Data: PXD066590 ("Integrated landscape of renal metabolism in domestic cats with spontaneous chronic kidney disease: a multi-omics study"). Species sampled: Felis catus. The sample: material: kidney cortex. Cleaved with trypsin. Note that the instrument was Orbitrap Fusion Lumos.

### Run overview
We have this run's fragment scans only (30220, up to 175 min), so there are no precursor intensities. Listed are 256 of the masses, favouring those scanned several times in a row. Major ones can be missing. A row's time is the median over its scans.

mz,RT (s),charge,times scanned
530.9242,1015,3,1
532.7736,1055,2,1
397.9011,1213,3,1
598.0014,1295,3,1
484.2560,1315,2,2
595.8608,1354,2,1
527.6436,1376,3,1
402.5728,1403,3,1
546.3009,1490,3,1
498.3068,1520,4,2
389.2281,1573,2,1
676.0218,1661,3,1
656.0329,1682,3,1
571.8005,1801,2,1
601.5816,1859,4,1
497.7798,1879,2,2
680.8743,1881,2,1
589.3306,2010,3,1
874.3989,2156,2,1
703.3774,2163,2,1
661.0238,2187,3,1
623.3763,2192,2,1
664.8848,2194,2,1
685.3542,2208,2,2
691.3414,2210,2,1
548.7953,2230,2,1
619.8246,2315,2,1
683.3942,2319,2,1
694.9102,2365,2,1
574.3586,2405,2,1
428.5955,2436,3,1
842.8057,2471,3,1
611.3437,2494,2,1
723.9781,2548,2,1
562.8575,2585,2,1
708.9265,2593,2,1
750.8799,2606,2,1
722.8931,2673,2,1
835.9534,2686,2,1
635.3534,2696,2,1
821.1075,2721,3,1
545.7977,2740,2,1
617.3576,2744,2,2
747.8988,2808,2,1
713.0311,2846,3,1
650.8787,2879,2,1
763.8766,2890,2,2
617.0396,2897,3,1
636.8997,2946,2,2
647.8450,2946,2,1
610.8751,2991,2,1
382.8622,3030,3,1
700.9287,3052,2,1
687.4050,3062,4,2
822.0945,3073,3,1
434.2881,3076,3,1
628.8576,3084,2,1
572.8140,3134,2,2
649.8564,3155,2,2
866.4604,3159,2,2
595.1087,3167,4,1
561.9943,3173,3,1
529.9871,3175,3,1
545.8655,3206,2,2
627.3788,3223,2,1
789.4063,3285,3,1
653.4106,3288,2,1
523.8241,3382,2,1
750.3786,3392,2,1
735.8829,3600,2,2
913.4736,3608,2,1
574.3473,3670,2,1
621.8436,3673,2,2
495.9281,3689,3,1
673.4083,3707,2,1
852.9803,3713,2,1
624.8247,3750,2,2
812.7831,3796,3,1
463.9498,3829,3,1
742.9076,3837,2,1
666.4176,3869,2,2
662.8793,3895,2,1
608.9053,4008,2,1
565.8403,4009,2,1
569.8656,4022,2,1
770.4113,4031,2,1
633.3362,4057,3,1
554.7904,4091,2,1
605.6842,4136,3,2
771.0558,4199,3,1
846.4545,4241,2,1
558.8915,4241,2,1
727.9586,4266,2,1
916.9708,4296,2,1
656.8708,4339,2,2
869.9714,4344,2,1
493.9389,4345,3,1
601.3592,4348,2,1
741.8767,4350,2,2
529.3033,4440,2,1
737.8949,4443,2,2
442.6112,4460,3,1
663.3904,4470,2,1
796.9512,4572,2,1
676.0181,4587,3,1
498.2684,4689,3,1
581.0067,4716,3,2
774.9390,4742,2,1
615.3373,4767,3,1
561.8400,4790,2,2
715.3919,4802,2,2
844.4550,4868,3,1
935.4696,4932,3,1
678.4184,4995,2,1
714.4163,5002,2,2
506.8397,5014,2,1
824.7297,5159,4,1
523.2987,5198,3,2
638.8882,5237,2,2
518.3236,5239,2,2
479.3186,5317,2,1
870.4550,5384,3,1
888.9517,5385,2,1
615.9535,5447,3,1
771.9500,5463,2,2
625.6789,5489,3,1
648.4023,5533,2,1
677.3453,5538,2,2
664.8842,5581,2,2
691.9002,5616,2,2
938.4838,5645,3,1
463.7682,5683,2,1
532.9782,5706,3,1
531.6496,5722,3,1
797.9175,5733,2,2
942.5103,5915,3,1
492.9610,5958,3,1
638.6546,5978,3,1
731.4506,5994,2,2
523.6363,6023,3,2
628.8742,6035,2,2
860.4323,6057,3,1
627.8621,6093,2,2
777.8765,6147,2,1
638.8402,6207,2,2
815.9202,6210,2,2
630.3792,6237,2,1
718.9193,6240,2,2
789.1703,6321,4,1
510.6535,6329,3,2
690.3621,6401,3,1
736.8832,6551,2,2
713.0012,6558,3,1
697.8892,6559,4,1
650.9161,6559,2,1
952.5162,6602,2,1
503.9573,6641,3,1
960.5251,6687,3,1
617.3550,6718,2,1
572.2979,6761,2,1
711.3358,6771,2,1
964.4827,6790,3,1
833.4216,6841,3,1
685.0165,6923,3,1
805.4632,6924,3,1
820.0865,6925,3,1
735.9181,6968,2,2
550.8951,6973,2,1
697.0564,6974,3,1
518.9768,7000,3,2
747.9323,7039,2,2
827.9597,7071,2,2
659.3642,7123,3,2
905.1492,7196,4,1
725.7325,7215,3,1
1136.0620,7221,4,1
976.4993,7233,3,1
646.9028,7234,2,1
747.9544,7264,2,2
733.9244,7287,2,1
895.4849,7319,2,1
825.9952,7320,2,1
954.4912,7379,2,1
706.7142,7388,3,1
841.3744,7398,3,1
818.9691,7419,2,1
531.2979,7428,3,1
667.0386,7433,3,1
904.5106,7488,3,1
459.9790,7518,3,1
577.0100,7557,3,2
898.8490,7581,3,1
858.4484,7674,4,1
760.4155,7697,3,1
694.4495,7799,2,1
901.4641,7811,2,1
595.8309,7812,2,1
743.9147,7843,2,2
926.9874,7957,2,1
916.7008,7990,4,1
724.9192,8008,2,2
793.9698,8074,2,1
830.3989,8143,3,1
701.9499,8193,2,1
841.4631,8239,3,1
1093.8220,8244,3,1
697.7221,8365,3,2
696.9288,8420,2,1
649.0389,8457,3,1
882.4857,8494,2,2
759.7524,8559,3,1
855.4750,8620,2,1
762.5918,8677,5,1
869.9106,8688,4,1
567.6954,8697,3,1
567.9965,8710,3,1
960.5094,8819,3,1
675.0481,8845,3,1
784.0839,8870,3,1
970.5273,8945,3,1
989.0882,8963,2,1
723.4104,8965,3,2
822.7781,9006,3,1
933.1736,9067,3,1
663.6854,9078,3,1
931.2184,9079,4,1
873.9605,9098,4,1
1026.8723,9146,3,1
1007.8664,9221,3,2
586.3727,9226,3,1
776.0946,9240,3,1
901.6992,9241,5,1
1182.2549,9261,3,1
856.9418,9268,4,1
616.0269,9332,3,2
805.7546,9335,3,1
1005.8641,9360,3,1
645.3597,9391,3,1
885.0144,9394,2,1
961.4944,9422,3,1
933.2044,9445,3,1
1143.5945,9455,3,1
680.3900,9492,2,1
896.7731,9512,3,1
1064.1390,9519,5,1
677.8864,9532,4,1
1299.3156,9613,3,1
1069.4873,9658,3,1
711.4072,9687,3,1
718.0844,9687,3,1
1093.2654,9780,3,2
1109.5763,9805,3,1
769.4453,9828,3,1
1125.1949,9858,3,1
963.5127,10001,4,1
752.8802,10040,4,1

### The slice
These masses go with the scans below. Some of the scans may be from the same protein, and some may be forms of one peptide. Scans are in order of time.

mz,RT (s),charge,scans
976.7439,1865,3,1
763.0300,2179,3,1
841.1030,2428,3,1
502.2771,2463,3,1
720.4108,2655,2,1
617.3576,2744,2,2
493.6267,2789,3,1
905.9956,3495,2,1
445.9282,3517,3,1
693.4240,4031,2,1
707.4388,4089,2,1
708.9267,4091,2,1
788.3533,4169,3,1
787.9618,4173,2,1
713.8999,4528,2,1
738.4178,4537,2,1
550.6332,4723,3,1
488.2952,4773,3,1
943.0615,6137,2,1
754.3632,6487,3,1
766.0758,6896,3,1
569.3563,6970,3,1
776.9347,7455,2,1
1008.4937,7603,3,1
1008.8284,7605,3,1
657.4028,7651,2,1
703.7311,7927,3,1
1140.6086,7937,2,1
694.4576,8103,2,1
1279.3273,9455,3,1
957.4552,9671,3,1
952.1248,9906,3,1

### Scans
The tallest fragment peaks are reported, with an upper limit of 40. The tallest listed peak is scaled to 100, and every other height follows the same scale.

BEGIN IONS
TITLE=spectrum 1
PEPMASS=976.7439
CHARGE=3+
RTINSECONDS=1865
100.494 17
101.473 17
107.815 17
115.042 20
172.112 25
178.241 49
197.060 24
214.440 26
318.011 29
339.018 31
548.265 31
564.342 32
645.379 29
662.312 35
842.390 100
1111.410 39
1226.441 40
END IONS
Sequences that fit:
1) (tmt)-C(cam)SANC(cam)C(cam)EDSQASMQQVHQC(cam)IER selected as M+1: 60%
Fragment annotation: 548.265 -> b3; 662.312 -> b4; 842.390 -> y6; 1111.410 -> b7; 1226.441 -> b8

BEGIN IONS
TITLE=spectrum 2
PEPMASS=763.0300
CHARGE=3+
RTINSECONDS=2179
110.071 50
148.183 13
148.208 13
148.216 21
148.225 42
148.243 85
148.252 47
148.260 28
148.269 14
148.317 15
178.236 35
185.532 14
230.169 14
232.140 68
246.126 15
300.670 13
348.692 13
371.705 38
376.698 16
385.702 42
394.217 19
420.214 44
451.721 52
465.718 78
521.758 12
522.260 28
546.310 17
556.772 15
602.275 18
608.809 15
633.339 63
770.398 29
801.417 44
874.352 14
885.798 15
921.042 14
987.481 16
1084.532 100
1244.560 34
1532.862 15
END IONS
Sequences that fit:
1) (tmt)-SAGTSHC(cam)LC(cam)PADAALQADGR: 90%
Fragment annotation: 110.071 -> immonium H; 230.169 -> tag ion; 232.140 -> y2; 376.698 -> b6-H2O^2; 385.702 -> b6^2; 465.718 -> b7^2; 522.260 -> b8^2; 546.310 -> b4; 602.275 -> b9^2; 633.339 -> b5; 770.398 -> b6; 801.417 -> y8; 987.481 -> y10; 1084.532 -> y11; 1244.560 -> y12

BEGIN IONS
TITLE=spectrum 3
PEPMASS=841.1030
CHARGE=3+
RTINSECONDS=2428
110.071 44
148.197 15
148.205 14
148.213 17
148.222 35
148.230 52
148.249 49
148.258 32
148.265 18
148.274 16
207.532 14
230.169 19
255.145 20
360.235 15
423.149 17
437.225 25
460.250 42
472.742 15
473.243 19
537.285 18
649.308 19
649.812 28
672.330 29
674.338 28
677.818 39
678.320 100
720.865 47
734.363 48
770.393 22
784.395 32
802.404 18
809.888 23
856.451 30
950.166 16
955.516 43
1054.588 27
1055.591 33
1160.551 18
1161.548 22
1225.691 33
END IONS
Sequences that fit:
1) (tmt)-SGYHQAASEHGLVVIAPDTSPR: 99%
Fragment annotation: 110.071 -> immonium H; 230.169 -> tag ion; 255.145 -> y2-NH3; 437.225 -> b6^2; 460.250 -> y4; 472.742 -> b7^2; 537.285 -> b3; 649.308 -> b10^2; 649.812 -> b10^2 iso1; 672.330 -> y6; 674.338 -> b4; 677.818 -> b11^2; 734.363 -> b12^2; 784.395 -> b5-H2O; 802.404 -> b5; 856.451 -> y8; 955.516 -> y9; 1054.588 -> y10; 1055.591 -> y10 iso1; 1160.551 -> b9; 1161.548 -> b9 iso1

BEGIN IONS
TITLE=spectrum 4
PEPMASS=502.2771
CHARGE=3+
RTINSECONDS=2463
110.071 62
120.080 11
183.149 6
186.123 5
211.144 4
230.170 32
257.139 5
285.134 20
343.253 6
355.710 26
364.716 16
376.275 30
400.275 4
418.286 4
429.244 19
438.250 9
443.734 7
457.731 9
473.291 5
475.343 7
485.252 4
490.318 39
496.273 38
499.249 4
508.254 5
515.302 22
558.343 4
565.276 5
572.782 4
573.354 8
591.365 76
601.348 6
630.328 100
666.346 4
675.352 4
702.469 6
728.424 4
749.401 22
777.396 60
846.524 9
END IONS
Sequences that fit:
1) (tmt)-LGN(deam)DFHTNK(tmt): 99%
Fragment annotation: 110.071 -> immonium H; 120.080 -> immonium F; 230.170 -> tag ion; 257.139 -> int. FH-CO; 285.134 -> int. FH; 343.253 -> b1; 355.710 -> y4-H2O^2; 364.716 -> y4^2; 376.275 -> y1; 400.275 -> b2; 429.244 -> y5-H2O^2; 438.250 -> y5^2; 457.731 -> b6^2; 473.291 -> y2-NH3; 490.318 -> y2; 496.273 -> p-H2O^3; 499.249 -> b7-H2O^2; 508.254 -> b7^2; 515.302 -> b3; 565.276 -> b8^2; 572.782 -> y8-H2O^2; 573.354 -> y3-H2O; 591.365 -> y3; 630.328 -> b4; 728.424 -> y4; 749.401 -> a5; 777.396 -> b5

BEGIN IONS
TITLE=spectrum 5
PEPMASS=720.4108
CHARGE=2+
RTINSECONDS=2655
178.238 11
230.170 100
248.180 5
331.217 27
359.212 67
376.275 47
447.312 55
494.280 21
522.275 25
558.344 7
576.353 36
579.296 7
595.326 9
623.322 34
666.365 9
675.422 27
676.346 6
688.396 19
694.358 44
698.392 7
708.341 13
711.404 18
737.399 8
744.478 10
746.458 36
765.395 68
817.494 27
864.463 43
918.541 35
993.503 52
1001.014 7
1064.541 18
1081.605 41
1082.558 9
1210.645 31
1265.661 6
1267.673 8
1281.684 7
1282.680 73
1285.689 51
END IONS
Sequences that fit:
1) (tmt)-EYTAAVEAK(tmt): 99%
Fragment annotation: 230.170 -> tag ion; 331.217 -> a1; 359.212 -> b1; 376.275 -> y1; 447.312 -> y2; 494.280 -> a2; 522.275 -> b2; 558.344 -> y3-H2O; 576.353 -> y3; 595.326 -> a3; 623.322 -> b3; 666.365 -> a4; 675.422 -> y4; 676.346 -> b4-H2O; 694.358 -> b4; 711.404 -> p-H2O^2; 737.399 -> a5; 746.458 -> y5; 765.395 -> b5; 817.494 -> y6; 864.463 -> b6; 918.541 -> y7; 993.503 -> b7; 1064.541 -> b8; 1081.605 -> y8

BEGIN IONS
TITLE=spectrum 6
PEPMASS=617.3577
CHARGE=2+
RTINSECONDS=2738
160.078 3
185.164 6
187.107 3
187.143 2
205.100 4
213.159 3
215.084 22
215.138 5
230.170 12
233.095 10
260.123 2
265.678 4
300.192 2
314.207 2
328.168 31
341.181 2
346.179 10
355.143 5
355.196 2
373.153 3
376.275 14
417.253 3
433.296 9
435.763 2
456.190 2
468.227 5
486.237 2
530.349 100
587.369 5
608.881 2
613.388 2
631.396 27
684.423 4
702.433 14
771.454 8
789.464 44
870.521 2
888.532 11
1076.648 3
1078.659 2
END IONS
Sequences that fit:
1) MTLVSATPGK(tmt): 99%
Fragment annotation: 185.164 -> int. LV-CO; 187.107 -> int. VS; 187.143 -> int. TL-CO; 205.100 -> a2; 213.159 -> int. LV; 215.084 -> b2-H2O; 215.138 -> int. TL; 230.170 -> tag ion; 233.095 -> b2; 260.123 -> int. SAT; 300.192 -> int. LVS; 314.207 -> int. TLV; 328.168 -> b3-H2O; 346.179 -> b3; 376.275 -> y1; 433.296 -> y2; 435.763 -> y7-H2O^2; 530.349 -> y3; 613.388 -> y4-H2O; 631.396 -> y4; 684.423 -> y5-H2O; 702.433 -> y5; 771.454 -> y6-H2O; 789.464 -> y6; 870.521 -> y7-H2O; 888.532 -> y7

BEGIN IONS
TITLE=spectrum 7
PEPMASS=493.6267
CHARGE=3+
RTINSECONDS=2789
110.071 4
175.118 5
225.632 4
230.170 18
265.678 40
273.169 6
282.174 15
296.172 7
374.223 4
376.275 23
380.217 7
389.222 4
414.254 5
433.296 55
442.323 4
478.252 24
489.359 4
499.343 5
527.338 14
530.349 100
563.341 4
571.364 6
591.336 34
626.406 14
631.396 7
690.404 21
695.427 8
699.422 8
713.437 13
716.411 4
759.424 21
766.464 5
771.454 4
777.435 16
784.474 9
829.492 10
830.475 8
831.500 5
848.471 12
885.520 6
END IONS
Relative to scan 6, the neutral mass is about 245.16 Da heavier. Shared peaks include that scan's y1, y2, y3 and y4. Moved by the same mass: that scan's b2 to 478.252, b3 to 591.336.
Sequences that fit:
1) (tmt)-M(ox)TLVSATPGK(tmt): 99%
Fragment annotation: 230.170 -> tag ion; 265.678 -> y3^2; 376.275 -> y1; 414.254 -> b2-CH4SO; 433.296 -> y2; 478.252 -> b2; 527.338 -> b3-CH4SO; 530.349 -> y3; 563.341 -> a3; 591.336 -> b3; 626.406 -> b4-CH4SO; 631.396 -> y4; 690.404 -> b4; 713.437 -> b5-CH4SO; 759.424 -> b5-H2O; 771.454 -> y6-H2O; 777.435 -> b5; 784.474 -> b6-CH4SO; 848.471 -> b6; 885.520 -> b7-CH4SO

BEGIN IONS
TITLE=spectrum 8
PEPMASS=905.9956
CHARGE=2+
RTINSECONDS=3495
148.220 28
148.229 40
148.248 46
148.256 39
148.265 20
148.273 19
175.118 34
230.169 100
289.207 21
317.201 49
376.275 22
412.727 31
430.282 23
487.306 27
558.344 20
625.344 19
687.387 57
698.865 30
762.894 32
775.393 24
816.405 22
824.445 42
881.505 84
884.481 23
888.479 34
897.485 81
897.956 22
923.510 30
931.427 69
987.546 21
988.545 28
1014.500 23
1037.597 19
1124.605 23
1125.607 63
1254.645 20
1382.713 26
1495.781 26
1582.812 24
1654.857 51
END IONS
Sequences that fit:
1) (tmt)-SLGAEHVLTEEQLR: 99%
Fragment annotation: 175.118 -> y1; 230.169 -> tag ion; 289.207 -> a1; 317.201 -> b1; 430.282 -> b2; 487.306 -> b3; 558.344 -> b4; 687.387 -> b5; 775.393 -> y6; 824.445 -> b6; 888.479 -> y7; 897.485 -> p-NH3^2; 923.510 -> b7; 987.546 -> y8; 1124.605 -> y9

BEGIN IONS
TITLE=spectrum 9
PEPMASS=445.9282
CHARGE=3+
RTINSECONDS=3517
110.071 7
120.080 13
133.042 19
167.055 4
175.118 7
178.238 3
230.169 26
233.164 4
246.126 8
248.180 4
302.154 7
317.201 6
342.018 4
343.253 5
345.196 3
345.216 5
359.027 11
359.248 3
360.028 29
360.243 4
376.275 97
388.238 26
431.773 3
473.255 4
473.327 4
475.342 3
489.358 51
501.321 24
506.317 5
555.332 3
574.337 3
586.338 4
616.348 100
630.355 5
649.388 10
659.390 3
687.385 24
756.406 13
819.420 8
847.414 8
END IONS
Sequences that fit:
1) (tmt)-SALDAC(cam)IK(tmt): 99%
Fragment annotation: 133.042 -> immonium C(cam); 230.169 -> tag ion; 317.201 -> b1; 359.248 -> y1-NH3; 360.243 -> a2; 376.275 -> y1; 388.238 -> b2; 473.327 -> a3; 489.358 -> y2; 501.321 -> b3; 616.348 -> b4; 649.388 -> y3; 659.390 -> a5; 687.385 -> b5; 819.420 -> a6; 847.414 -> b6

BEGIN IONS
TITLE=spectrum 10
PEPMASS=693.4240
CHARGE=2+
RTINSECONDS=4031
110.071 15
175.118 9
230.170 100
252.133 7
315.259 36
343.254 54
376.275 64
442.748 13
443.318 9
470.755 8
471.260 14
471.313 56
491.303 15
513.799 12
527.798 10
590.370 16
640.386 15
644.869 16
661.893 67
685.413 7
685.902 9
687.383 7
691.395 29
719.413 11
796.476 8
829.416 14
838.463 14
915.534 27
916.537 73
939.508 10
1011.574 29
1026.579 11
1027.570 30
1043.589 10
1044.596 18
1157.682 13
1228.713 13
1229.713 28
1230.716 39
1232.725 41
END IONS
Sequences that fit:
1) (tmt)-IQPVEVDK(tmt): 99%
Fragment annotation: 230.170 -> tag ion; 315.259 -> a1; 343.254 -> b1; 376.275 -> y1; 443.318 -> a2; 471.313 -> b2; 491.303 -> y2; 590.370 -> y3; 719.413 -> y4; 796.476 -> b5; 915.534 -> y6; 1043.589 -> y7

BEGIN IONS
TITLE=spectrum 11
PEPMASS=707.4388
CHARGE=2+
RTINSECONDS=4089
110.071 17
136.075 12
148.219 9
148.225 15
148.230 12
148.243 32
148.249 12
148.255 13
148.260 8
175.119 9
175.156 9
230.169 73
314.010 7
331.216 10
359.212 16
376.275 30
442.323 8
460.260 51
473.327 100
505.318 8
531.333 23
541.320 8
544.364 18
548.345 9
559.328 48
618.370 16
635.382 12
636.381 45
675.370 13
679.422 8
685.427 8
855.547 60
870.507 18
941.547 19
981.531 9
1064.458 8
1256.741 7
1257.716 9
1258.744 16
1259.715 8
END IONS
Sequences that fit:
1) (tmt)-ETVPTLAPK(tmt): 99%
Fragment annotation: 230.169 -> tag ion; 331.216 -> a1; 359.212 -> b1; 376.275 -> y1; 460.260 -> b2; 473.327 -> y2; 531.333 -> a3; 541.320 -> b3-H2O; 544.364 -> y3; 559.328 -> b3; 855.547 -> y6; 870.507 -> b6; 941.547 -> b7

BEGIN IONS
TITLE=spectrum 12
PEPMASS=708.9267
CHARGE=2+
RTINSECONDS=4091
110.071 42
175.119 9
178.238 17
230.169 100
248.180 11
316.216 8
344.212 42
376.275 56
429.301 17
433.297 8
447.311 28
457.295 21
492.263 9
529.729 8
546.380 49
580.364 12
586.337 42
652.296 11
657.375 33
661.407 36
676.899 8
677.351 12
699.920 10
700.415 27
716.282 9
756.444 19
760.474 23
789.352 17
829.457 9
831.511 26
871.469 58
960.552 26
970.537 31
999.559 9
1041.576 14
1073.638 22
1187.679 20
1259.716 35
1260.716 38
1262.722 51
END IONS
Sequences that fit:
1) (tmt)-NIEAVDVAK(tmt): 99%
Fragment annotation: 230.169 -> tag ion; 316.216 -> a1; 344.212 -> b1; 376.275 -> y1; 429.301 -> a2; 447.311 -> y2; 457.295 -> b2; 546.380 -> y3; 586.337 -> b3; 657.375 -> b4; 661.407 -> y4; 699.920 -> p-H2O^2; 700.415 -> p-NH3^2; 756.444 -> b5; 760.474 -> y5; 831.511 -> y6; 871.469 -> b6; 960.552 -> y7; 970.537 -> b7; 1041.576 -> b8; 1073.638 -> y8

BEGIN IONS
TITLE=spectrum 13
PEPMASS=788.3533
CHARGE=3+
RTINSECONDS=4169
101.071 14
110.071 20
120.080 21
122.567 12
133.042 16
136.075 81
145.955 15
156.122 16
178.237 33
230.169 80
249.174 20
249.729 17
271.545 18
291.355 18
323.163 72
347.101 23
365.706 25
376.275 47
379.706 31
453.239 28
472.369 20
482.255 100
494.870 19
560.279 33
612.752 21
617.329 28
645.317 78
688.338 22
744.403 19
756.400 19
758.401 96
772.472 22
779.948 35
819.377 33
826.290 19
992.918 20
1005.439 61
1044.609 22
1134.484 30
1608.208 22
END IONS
Sequences that fit:
1) (tmt)-DHYIFYC(cam)EGEMQGEQAR selected as M+1: 99%
Fragment annotation: 101.071 -> immonium Q; 110.071 -> immonium H; 120.080 -> immonium F; 133.042 -> immonium C(cam); 136.075 -> immonium Y; 230.169 -> tag ion; 323.163 -> b3^2; 347.101 -> int. C(cam)EG; 379.706 -> b4^2; 453.239 -> b5^2; 482.255 -> b2; 560.279 -> y5; 617.329 -> a3; 645.317 -> b3; 688.338 -> y6; 758.401 -> b4; 819.377 -> y7; 1005.439 -> y9; 1134.484 -> y10

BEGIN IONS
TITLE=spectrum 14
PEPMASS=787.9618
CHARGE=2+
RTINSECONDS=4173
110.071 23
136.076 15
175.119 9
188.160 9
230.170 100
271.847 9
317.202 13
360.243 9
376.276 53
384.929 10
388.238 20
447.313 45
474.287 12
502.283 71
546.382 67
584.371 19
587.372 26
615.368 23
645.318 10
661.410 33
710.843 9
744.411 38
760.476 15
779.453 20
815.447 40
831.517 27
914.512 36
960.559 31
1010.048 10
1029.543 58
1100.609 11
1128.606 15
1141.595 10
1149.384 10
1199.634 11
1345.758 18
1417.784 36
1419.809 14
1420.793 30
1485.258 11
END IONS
Compared with scan 12, the neutral mass is about 158.07 Da heavier. Shared peaks include scan 12's y1, y2, y3, y4, y5, y6 and y7. Shifted by that mass: that scan's b1 to 502.283 (b3 here), b2 to 615.368 (b4 here), b3 to 744.411 (b5 here), b4 to 815.447 (b6 here), b5 to 914.512 (b7 here).
Sequences that fit:
1) (tmt)-SANIEAVDVAK(tmt): 99%
Fragment annotation: 230.170 -> tag ion; 317.202 -> b1; 360.243 -> a2; 376.276 -> y1; 388.238 -> b2; 447.313 -> y2; 474.287 -> a3; 502.283 -> b3; 546.382 -> y3; 587.372 -> a4; 615.368 -> b4; 661.410 -> y4; 744.411 -> b5; 760.476 -> y5; 779.453 -> p-NH3^2; 815.447 -> b6; 831.517 -> y6; 914.512 -> b7; 960.559 -> y7; 1029.543 -> b8; 1100.609 -> a9; 1128.606 -> b9; 1199.634 -> b10

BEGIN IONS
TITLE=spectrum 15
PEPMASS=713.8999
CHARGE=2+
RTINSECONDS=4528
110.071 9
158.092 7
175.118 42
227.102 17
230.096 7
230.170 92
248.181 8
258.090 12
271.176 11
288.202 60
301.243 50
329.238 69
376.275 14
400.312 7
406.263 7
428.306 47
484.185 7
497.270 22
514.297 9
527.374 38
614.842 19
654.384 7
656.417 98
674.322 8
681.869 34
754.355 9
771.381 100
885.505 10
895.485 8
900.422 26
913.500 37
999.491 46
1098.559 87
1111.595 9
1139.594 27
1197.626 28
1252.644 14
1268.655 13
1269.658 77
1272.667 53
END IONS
Sequences that fit:
1) (tmt)-VVVEPC(cam)PELR: 99%
Fragment annotation: 158.092 -> y1-NH3; 175.118 -> y1; 227.102 -> int. EP; 230.096 -> int. PC(cam)-CO; 230.170 -> tag ion; 258.090 -> int. PC(cam); 271.176 -> y2-NH3; 288.202 -> y2; 301.243 -> a1; 329.238 -> b1; 400.312 -> a2; 428.306 -> b2; 484.185 -> int. EPC(cam)P; 497.270 -> y4-NH3; 514.297 -> y4; 527.374 -> b3; 656.417 -> b4; 674.322 -> y5; 754.355 -> y6-NH3; 771.381 -> y6; 885.505 -> a6; 895.485 -> b6-H2O; 900.422 -> y7; 913.500 -> b6; 999.491 -> y8; 1098.559 -> y9; 1111.595 -> a8; 1139.594 -> b8

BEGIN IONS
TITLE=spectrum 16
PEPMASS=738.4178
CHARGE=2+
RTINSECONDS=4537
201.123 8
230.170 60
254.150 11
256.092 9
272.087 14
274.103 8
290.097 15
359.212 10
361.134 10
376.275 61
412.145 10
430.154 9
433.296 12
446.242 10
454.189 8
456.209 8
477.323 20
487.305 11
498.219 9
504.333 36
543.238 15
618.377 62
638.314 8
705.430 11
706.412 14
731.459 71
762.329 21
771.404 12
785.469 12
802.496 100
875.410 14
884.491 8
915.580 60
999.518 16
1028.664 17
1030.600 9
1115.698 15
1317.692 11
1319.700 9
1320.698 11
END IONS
Sequences that fit:
1) SSDASLLALNQK(tmt): 99%
Fragment annotation: 201.123 -> int. SL; 230.170 -> tag ion; 256.092 -> int. SDA-H2O; 272.087 -> b3-H2O; 274.103 -> int. SDA; 290.097 -> b3; 361.134 -> b4; 376.275 -> y1; 430.154 -> b5-H2O; 487.305 -> y2-NH3; 504.333 -> y2; 543.238 -> b6-H2O; 618.377 -> y3; 731.459 -> y4; 785.469 -> y5-NH3; 802.496 -> y5; 915.580 -> y6; 1028.664 -> y7; 1115.698 -> y8

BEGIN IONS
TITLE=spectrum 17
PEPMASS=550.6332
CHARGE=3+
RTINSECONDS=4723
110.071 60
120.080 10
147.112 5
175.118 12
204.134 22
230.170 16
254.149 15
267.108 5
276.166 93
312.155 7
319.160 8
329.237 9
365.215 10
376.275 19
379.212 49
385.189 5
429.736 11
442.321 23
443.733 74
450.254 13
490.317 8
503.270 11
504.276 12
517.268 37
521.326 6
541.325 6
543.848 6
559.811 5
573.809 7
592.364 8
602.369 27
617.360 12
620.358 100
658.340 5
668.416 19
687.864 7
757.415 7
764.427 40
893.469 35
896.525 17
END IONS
Sequences that fit:
1) (tmt)-GYVAHEFILDTR: 99%
Fragment annotation: 110.071 -> immonium H; 120.080 -> immonium F; 175.118 -> y1; 230.170 -> tag ion; 267.108 -> int. HE; 276.166 -> y2; 379.212 -> b5^2; 443.733 -> b6^2; 450.254 -> b2; 504.276 -> y4; 517.268 -> b7^2; 521.326 -> a3; 573.809 -> b8^2; 592.364 -> a4; 617.360 -> y5; 620.358 -> b4; 687.864 -> b10^2; 757.415 -> b5; 764.427 -> y6; 893.469 -> y7

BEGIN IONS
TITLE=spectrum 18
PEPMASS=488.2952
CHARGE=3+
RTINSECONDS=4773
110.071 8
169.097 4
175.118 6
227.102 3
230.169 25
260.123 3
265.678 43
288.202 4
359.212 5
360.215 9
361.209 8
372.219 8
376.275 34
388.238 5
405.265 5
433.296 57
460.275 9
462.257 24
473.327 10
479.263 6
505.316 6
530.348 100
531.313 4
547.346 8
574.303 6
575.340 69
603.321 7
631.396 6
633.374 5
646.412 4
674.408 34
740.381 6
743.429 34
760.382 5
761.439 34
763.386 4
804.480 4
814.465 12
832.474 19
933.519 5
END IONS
Relative to scan 6, the neutral mass is about 229.16 Da heavier. The peaks in common include scan 6's y1, y2, y3 and y4. Moved by the same mass: scan 6's b2 to 462.257, b3 to 575.340.
Sequences that fit:
1) (tmt)-MTLVSATPGK(tmt): 99%
Fragment annotation: 230.169 -> tag ion; 260.123 -> int. SAT; 265.678 -> y3^2; 361.209 -> b1; 376.275 -> y1; 433.296 -> y2; 462.257 -> b2; 530.348 -> y3; 547.346 -> a3; 575.340 -> b3; 631.396 -> y4; 646.412 -> a4; 674.408 -> b4; 743.429 -> b5-H2O; 761.439 -> b5; 804.480 -> a6; 814.465 -> b6-H2O; 832.474 -> b6; 933.519 -> b7

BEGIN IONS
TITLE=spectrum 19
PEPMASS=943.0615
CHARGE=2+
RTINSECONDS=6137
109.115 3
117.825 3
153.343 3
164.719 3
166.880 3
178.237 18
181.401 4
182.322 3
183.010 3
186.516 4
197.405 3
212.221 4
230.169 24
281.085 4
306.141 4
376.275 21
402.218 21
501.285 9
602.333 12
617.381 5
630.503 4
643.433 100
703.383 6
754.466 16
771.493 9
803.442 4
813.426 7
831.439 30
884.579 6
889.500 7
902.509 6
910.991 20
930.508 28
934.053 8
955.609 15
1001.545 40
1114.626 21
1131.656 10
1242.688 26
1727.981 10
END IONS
Sequences that fit:
1) (tmt)-GDVTTQVALQPGLK(tmt): 99%
Fragment annotation: 230.169 -> tag ion; 376.275 -> y1; 402.218 -> b2; 501.285 -> b3; 602.333 -> b4; 643.433 -> y4; 703.383 -> b5; 754.466 -> y5-NH3; 771.493 -> y5; 803.442 -> a6; 813.426 -> b6-H2O; 831.439 -> b6; 884.579 -> y6; 902.509 -> a7; 930.508 -> b7; 934.053 -> p-H2O^2; 955.609 -> y7; 1001.545 -> b8; 1114.626 -> b9; 1242.688 -> b10

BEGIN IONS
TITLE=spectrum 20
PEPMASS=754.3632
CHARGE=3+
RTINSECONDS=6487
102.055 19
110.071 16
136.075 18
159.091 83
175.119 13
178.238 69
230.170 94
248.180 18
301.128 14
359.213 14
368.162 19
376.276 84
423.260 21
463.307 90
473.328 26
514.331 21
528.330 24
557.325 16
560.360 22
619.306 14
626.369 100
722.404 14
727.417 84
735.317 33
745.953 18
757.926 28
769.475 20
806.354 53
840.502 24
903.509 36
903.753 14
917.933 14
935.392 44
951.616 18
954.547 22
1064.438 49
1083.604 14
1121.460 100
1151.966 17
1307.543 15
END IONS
Sequences that fit:
1) (tmt)-SEC(cam)EAEEGWNLTYSK(tmt): 99%
Fragment annotation: 102.055 -> immonium E; 136.075 -> immonium Y; 159.091 -> immonium W; 230.170 -> tag ion; 301.128 -> int. WN; 376.276 -> y1; 463.307 -> y2; 626.369 -> y3; 727.417 -> y4; 735.317 -> b4; 806.354 -> b5; 840.502 -> y5; 935.392 -> b6; 954.547 -> y6; 1064.438 -> b7; 1121.460 -> b8; 1307.543 -> b9

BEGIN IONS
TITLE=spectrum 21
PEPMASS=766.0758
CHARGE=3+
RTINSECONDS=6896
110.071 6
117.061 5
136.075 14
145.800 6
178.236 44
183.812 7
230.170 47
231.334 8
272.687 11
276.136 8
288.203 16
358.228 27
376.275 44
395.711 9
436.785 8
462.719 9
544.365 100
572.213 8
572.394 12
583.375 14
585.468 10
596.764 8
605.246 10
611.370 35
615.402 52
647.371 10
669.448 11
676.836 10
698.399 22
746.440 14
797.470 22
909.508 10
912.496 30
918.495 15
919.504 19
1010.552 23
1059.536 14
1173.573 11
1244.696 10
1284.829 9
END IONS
Sequences that fit:
1) (tmt)-GAPGVSVDM(ox)NITYMAPAK(tmt): 99%
Fragment annotation: 136.075 -> immonium Y; 230.170 -> tag ion; 272.687 -> y3^2; 358.228 -> b2; 376.275 -> y1; 544.365 -> y3; 583.375 -> a5; 611.370 -> b5; 615.402 -> y4; 698.399 -> b6; 746.440 -> y5; 797.470 -> b7; 909.508 -> y6; 912.496 -> b8; 1010.552 -> y7; 1059.536 -> b9; 1173.573 -> b10

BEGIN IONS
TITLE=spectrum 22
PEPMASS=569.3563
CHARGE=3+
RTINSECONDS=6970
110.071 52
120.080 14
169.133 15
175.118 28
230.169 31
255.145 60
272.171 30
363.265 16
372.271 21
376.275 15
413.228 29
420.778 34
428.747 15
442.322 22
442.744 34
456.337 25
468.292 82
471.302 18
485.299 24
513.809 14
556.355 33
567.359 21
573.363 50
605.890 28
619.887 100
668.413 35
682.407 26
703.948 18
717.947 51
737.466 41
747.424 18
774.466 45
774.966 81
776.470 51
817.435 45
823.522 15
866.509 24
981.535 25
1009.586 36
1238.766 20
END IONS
Sequences that fit:
1) (tmt)-LLIRDEGLVPVPR: 99%
Fragment annotation: 175.118 -> y1; 230.169 -> tag ion; 255.145 -> y2-NH3; 272.171 -> y2; 363.265 -> b4^2; 420.778 -> b5^2; 456.337 -> b2; 468.292 -> y4; 485.299 -> b6^2; 513.809 -> b7^2; 567.359 -> y5; 619.887 -> b9^2; 668.413 -> b10^2; 682.407 -> y12^2; 717.947 -> b11^2; 737.466 -> y7; 823.522 -> b5-NH3; 866.509 -> y8; 981.535 -> y9; 1009.586 -> b7-NH3; 1238.766 -> b9

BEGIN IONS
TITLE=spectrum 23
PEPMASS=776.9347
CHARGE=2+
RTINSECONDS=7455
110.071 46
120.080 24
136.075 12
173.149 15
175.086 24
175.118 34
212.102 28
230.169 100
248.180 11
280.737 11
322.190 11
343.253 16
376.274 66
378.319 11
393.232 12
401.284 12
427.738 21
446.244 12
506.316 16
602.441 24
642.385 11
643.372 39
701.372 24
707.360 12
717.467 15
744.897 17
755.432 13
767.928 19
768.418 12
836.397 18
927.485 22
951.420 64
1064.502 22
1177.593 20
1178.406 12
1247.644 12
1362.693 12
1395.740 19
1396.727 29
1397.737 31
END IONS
Sequences that fit:
1) (tmt)-SENFEDLLK(tmt): 99%
Fragment annotation: 120.080 -> immonium F; 230.169 -> tag ion; 376.274 -> y1; 446.244 -> b2; 602.441 -> y3; 707.360 -> b4; 717.467 -> y4; 767.928 -> p-H2O^2; 768.418 -> p-NH3^2; 836.397 -> b5; 951.420 -> b6; 1064.502 -> b7; 1177.593 -> b8

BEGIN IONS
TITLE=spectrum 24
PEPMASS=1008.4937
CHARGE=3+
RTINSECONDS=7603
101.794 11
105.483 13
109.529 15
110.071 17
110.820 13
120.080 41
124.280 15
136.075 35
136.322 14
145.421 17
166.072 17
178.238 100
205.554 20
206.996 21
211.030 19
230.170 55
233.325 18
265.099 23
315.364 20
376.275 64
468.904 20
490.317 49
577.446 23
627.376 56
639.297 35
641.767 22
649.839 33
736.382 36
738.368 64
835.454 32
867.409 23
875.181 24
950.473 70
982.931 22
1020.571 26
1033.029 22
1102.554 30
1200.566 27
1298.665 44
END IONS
Sequences that fit:
1) (tmt)-YQTNVDYSFFTEPVSC(cam)EVHNK(tmt) selected as M+1: 90%
Fragment annotation: 110.071 -> immonium H; 120.080 -> immonium F; 136.075 -> immonium Y; 230.170 -> tag ion; 376.275 -> y1; 490.317 -> y2; 627.376 -> y3; 649.839 -> y9^2; 736.382 -> b4; 835.454 -> b5; 950.473 -> b6; 1102.554 -> y7; 1200.566 -> b8; 1298.665 -> y9

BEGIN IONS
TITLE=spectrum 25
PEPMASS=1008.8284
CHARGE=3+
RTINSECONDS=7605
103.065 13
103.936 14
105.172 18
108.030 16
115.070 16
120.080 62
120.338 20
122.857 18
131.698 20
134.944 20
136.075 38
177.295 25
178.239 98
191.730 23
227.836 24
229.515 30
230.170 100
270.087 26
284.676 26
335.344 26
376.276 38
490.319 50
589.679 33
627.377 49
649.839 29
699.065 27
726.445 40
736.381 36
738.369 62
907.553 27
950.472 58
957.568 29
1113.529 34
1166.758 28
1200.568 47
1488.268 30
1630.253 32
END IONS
Sequences that fit:
1) (tmt)-YQTNVDYSFFTEPVSC(cam)EVHNK(tmt) selected as M+2: 90%
Fragment annotation: 120.080 -> immonium F; 136.075 -> immonium Y; 230.170 -> tag ion; 376.276 -> y1; 490.319 -> y2; 627.377 -> y3; 649.839 -> y9^2; 726.445 -> y4; 736.381 -> b4; 950.472 -> b6; 1113.529 -> b7; 1200.568 -> b8

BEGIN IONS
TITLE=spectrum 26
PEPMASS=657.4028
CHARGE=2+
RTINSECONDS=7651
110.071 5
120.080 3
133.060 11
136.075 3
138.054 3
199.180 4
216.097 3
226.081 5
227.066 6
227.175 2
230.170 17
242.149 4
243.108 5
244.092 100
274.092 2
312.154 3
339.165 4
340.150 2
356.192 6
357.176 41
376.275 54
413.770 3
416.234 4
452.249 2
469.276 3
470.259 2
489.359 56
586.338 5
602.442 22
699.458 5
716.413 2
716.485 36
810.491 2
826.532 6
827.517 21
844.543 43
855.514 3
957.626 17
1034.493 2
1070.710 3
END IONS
Sequences that fit:
1) DQLIQNLLK(tmt): 99%
Fragment annotation: 199.180 -> int. LI-CO; 216.097 -> a2; 226.081 -> b2-H2O; 227.066 -> b2-NH3; 227.175 -> int. LI; 230.170 -> tag ion; 242.149 -> int. QL; 243.108 -> int. QN; 244.092 -> b2; 339.165 -> b3-H2O; 340.150 -> b3-NH3; 356.192 -> int. IQN; 357.176 -> b3; 376.275 -> y1; 452.249 -> b4-H2O; 469.276 -> int. LIQN; 470.259 -> b4; 489.359 -> y2; 602.442 -> y3; 699.458 -> y4-NH3; 716.485 -> y4; 827.517 -> y5-NH3; 844.543 -> y5; 957.626 -> y6; 1070.710 -> y7

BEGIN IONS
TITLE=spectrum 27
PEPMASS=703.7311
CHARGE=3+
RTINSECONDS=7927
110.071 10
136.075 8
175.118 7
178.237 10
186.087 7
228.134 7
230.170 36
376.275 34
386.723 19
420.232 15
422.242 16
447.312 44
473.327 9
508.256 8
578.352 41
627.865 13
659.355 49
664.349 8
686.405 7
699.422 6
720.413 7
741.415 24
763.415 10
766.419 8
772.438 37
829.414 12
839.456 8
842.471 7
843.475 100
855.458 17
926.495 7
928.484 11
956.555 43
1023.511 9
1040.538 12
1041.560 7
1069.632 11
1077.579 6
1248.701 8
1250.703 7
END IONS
Sequences that fit:
1) (tmt)-QATEIAILNANYMAK(tmt): 99%
Fragment annotation: 136.075 -> immonium Y; 186.087 -> int. NA; 228.134 -> int. LN; 230.170 -> tag ion; 376.275 -> y1; 447.312 -> y2; 578.352 -> y3; 659.355 -> b4; 741.415 -> y4; 772.438 -> b5; 843.475 -> b6; 855.458 -> y5; 926.495 -> y6; 956.555 -> b7; 1023.511 -> y7-NH3; 1040.538 -> y7

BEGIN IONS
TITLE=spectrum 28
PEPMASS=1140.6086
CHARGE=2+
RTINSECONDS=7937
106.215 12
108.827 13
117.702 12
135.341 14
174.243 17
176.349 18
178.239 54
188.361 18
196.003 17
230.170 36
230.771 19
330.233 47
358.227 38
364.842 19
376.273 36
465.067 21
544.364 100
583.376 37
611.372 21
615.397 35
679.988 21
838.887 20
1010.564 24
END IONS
Against scan 21, the neutral mass is about 16.00 Da lighter. Recurring here: that scan's b2, b5, y1, y3, y4 and y7.
Sequences that fit:
1) (tmt)-GAPGVSVDMNITYMAPAK(tmt): 90%
Fragment annotation: 230.170 -> tag ion; 330.233 -> a2; 358.227 -> b2; 376.273 -> y1; 544.364 -> y3; 583.376 -> a5; 611.372 -> b5; 615.397 -> y4; 1010.564 -> y7

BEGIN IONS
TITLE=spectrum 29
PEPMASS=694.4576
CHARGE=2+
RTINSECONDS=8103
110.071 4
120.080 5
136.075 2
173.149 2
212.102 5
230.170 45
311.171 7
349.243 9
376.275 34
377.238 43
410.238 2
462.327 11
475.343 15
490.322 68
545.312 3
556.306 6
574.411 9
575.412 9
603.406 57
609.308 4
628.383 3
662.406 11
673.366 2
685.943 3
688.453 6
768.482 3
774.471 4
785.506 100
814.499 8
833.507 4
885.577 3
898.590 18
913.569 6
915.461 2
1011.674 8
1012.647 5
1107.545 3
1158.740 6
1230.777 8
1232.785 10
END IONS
Sequences that fit:
1) (tmt)-FIIPNVVK(tmt): 99%
Fragment annotation: 120.080 -> immonium F; 212.102 -> int. PN; 230.170 -> tag ion; 311.171 -> int. PNV; 349.243 -> a1; 376.275 -> y1; 377.238 -> b1; 410.238 -> int. PNVV; 462.327 -> a2; 475.343 -> y2; 490.322 -> b2; 574.411 -> y3; 575.412 -> a3; 603.406 -> b3; 685.943 -> p-NH3^2; 688.453 -> y4; 768.482 -> y5-NH3; 785.506 -> y5; 814.499 -> b5; 885.577 -> a6; 898.590 -> y6; 913.569 -> b6; 1011.674 -> y7; 1012.647 -> b7

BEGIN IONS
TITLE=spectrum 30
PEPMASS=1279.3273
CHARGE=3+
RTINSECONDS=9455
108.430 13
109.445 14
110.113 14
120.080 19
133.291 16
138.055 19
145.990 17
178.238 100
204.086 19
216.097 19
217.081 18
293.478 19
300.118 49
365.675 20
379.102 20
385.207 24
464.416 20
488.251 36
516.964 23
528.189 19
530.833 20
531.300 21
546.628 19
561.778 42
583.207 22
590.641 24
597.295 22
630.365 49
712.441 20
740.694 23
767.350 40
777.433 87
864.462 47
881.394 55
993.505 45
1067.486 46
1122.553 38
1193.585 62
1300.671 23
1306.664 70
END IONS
Sequences that fit:
1) (tmt)-TEAVFSEEALIGVPSDIPLQSAATLSVNPC(cam)TAYR: 90%
Fragment annotation: 120.080 -> immonium F; 216.097 -> int. QS; 217.081 -> int. SE; 300.118 -> int. PSD; 531.300 -> b3; 630.365 -> b4; 767.350 -> y6; 777.433 -> b5; 864.462 -> b6; 881.394 -> y7; 993.505 -> b7; 1067.486 -> y9; 1122.553 -> b8; 1193.585 -> b9; 1306.664 -> b10

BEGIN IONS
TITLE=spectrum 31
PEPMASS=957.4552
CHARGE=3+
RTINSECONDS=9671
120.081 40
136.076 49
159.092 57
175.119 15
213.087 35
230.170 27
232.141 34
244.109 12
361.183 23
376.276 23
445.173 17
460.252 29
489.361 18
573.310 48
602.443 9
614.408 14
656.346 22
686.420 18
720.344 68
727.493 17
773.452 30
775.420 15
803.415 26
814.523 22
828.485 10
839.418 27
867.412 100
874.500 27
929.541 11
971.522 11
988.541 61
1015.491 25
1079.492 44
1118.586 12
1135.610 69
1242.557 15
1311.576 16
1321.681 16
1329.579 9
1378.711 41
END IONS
Sequences that fit:
1) (tmt)-DLDM(ox)FPDYSYGWFNTSLIVEGR: 99%
Fragment annotation: 120.081 -> immonium F; 136.076 -> immonium Y; 159.092 -> immonium W; 175.119 -> y1; 213.087 -> int. PD; 230.170 -> tag ion; 232.141 -> y2; 244.109 -> int. GW; 361.183 -> y3; 460.252 -> y4; 573.310 -> b3; 656.346 -> b4-CH4SO; 686.420 -> y6; 720.344 -> b4; 773.452 -> y7; 803.415 -> b5-CH4SO; 839.418 -> a5; 867.412 -> b5; 874.500 -> y8; 971.522 -> y9-NH3; 988.541 -> y9; 1015.491 -> b7-CH4SO; 1079.492 -> b7; 1118.586 -> y10-NH3; 1135.610 -> y10; 1242.557 -> b8; 1311.576 -> b9-H2O; 1321.681 -> y11; 1329.579 -> b9; 1378.711 -> y12
Likely co-fragmented peptide: (tmt)-TIGLLSPGFSEDSETEINFLLK(tmt)/3 at m/z 956.86, with 376.276 -> y1; 489.361 -> y2; 602.443 -> y3; 614.408 -> b4; 727.493 -> b5; 814.523 -> b6

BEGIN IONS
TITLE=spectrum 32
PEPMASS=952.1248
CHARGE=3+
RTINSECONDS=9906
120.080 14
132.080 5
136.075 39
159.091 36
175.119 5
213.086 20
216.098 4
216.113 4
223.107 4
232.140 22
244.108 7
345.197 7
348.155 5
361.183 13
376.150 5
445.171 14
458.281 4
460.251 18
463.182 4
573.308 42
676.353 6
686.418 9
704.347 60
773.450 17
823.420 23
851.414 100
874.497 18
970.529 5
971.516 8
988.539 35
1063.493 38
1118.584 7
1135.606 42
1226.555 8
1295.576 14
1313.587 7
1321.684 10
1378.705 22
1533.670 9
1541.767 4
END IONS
Relative to scan 31, this peptide measures about 15.99 Da lighter. Recurring here: that scan's y4, y6, y7, y8, y9, y10, y11 and y12. Shifted by that mass: scan 31's b4 to 704.347, b5 to 851.414, b7 to 1063.493, b8 to 1226.555, b9 to 1313.587.
Sequences that fit:
1) (tmt)-DLDMFPDYSYGWFNTSLIVEGR: 99%
Fragment annotation: 120.080 -> immonium F; 136.075 -> immonium Y; 159.091 -> immonium W; 175.119 -> y1; 213.086 -> int. PD; 216.098 -> int. NT; 216.113 -> int. GW-CO; 232.140 -> y2; 244.108 -> int. GW; 345.197 -> b1; 361.183 -> y3; 376.150 -> int. PDY; 458.281 -> b2; 460.251 -> y4; 463.182 -> int. PDYS; 573.308 -> b3; 676.353 -> a4; 686.418 -> y6; 704.347 -> b4; 773.450 -> y7; 823.420 -> a5; 851.414 -> b5; 874.497 -> y8; 970.529 -> y9-H2O; 971.516 -> y9-NH3; 988.539 -> y9; 1063.493 -> b7; 1118.584 -> y10-NH3; 1135.606 -> y10; 1226.555 -> b8; 1295.576 -> b9-H2O; 1313.587 -> b9; 1321.684 -> y11; 1378.705 -> y12; 1533.670 -> b11; 1541.767 -> y13

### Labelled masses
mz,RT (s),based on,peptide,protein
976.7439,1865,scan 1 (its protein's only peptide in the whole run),(tmt)-C(cam)SANC(cam)C(cam)EDSQASMQQVHQC(cam)IER selected as M+1 (uncertain),"FAM136A, if the peptide is right (rests on one peptide)"
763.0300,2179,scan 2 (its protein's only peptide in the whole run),(tmt)-SAGTSHC(cam)LC(cam)PADAALQADGR,THBD (rests on one peptide)
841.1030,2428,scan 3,(tmt)-SGYHQAASEHGLVVIAPDTSPR,ESD
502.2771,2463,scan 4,(tmt)-LGN(deam)DFHTNK(tmt),RPS17
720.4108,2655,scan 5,(tmt)-EYTAAVEAK(tmt),PHB2
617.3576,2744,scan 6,MTLVSATPGK(tmt),ACOT13
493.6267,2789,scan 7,(tmt)-M(ox)TLVSATPGK(tmt),ACOT13
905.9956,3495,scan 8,(tmt)-SLGAEHVLTEEQLR,MECR
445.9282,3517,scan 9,(tmt)-SALDAC(cam)IK(tmt),PLVAP
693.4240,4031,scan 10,(tmt)-IQPVEVDK(tmt),GLDC
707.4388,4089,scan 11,(tmt)-ETVPTLAPK(tmt),PCNP
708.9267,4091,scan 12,(tmt)-NIEAVDVAK(tmt),GLDC
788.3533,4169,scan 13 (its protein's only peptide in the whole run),(tmt)-DHYIFYC(cam)EGEMQGEQAR selected as M+1,Fel d 7 allergen (E5D2Z5) (rests on one peptide)
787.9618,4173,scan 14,(tmt)-SANIEAVDVAK(tmt),GLDC
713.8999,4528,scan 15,(tmt)-VVVEPC(cam)PELR,IBA57
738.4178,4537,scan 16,SSDASLLALNQK(tmt),PLVAP
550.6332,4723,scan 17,(tmt)-GYVAHEFILDTR,GLDC
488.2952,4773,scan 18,(tmt)-MTLVSATPGK(tmt),ACOT13
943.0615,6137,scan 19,(tmt)-GDVTTQVALQPGLK(tmt),SOD2
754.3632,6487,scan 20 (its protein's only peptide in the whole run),(tmt)-SEC(cam)EAEEGWNLTYSK(tmt),STARD10 (rests on one peptide)
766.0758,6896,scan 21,(tmt)-GAPGVSVDM(ox)NITYMAPAK(tmt),ACOT13
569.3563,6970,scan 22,(tmt)-LLIRDEGLVPVPR,IBA57
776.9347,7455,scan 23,(tmt)-SENFEDLLK(tmt),a variant or close relative of CRABP1
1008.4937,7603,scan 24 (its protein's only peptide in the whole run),(tmt)-YQTNVDYSFFTEPVSC(cam)EVHNK(tmt) selected as M+1,KIRREL1 (rests on one peptide)
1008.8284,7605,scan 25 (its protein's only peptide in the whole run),(tmt)-YQTNVDYSFFTEPVSC(cam)EVHNK(tmt) selected as M+2,KIRREL1 (rests on one peptide)
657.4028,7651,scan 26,DQLIQNLLK(tmt),LDHA
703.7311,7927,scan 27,(tmt)-QATEIAILNANYMAK(tmt),GLDC
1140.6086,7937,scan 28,(tmt)-GAPGVSVDMNITYMAPAK(tmt),ACOT13
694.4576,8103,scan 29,(tmt)-FIIPNVVK(tmt),LDHA
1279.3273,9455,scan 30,(tmt)-TEAVFSEEALIGVPSDIPLQSAATLSVNPC(cam)TAYR,MECR
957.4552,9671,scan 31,(tmt)-DLDM(ox)FPDYSYGWFNTSLIVEGR,DAO
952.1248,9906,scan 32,(tmt)-DLDMFPDYSYGWFNTSLIVEGR,DAO

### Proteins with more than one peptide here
- Scans 6, 7, 18, 21 and 28: 2 peptides of Thioesterase domain-containing protein (ACOT13, A0ABI7ZDU6). These scans cover residues 28-37 and 78-95 of its 145 residues.
- Scans 8 and 30: 2 peptides of Enoyl-[acyl-carrier-protein] reductase, mitochondrial (MECR, A0ABI8A2H0). These scans cover residues 64-97 and 154-167 of its 298 residues.
- Scans 9 and 16: 2 peptides of Plasmalemma vesicle associated protein (PLVAP, A0ABI8A7S7). These scans cover residues 152-163 and 383-390 of its 481 residues.
- Scans 10, 12, 14, 17 and 27: 5 peptides of Glycine cleavage system P protein (GLDC, A0ABI7X759). These scans cover residues 664-671, 827-841, 856-867 and 872-882 of its 1019 residues.
- Scans 15 and 22: 2 peptides of CAF17 C-terminal domain-containing protein (IBA57, A0ABI7ZZ04). These scans cover residues 257-266 and 307-319 of its 465 residues.
- Scans 26 and 29: 2 peptides of L-lactate dehydrogenase (LDHA, A0ABI7YCM0). These scans cover residues 35-43 and 148-155 of its 361 residues.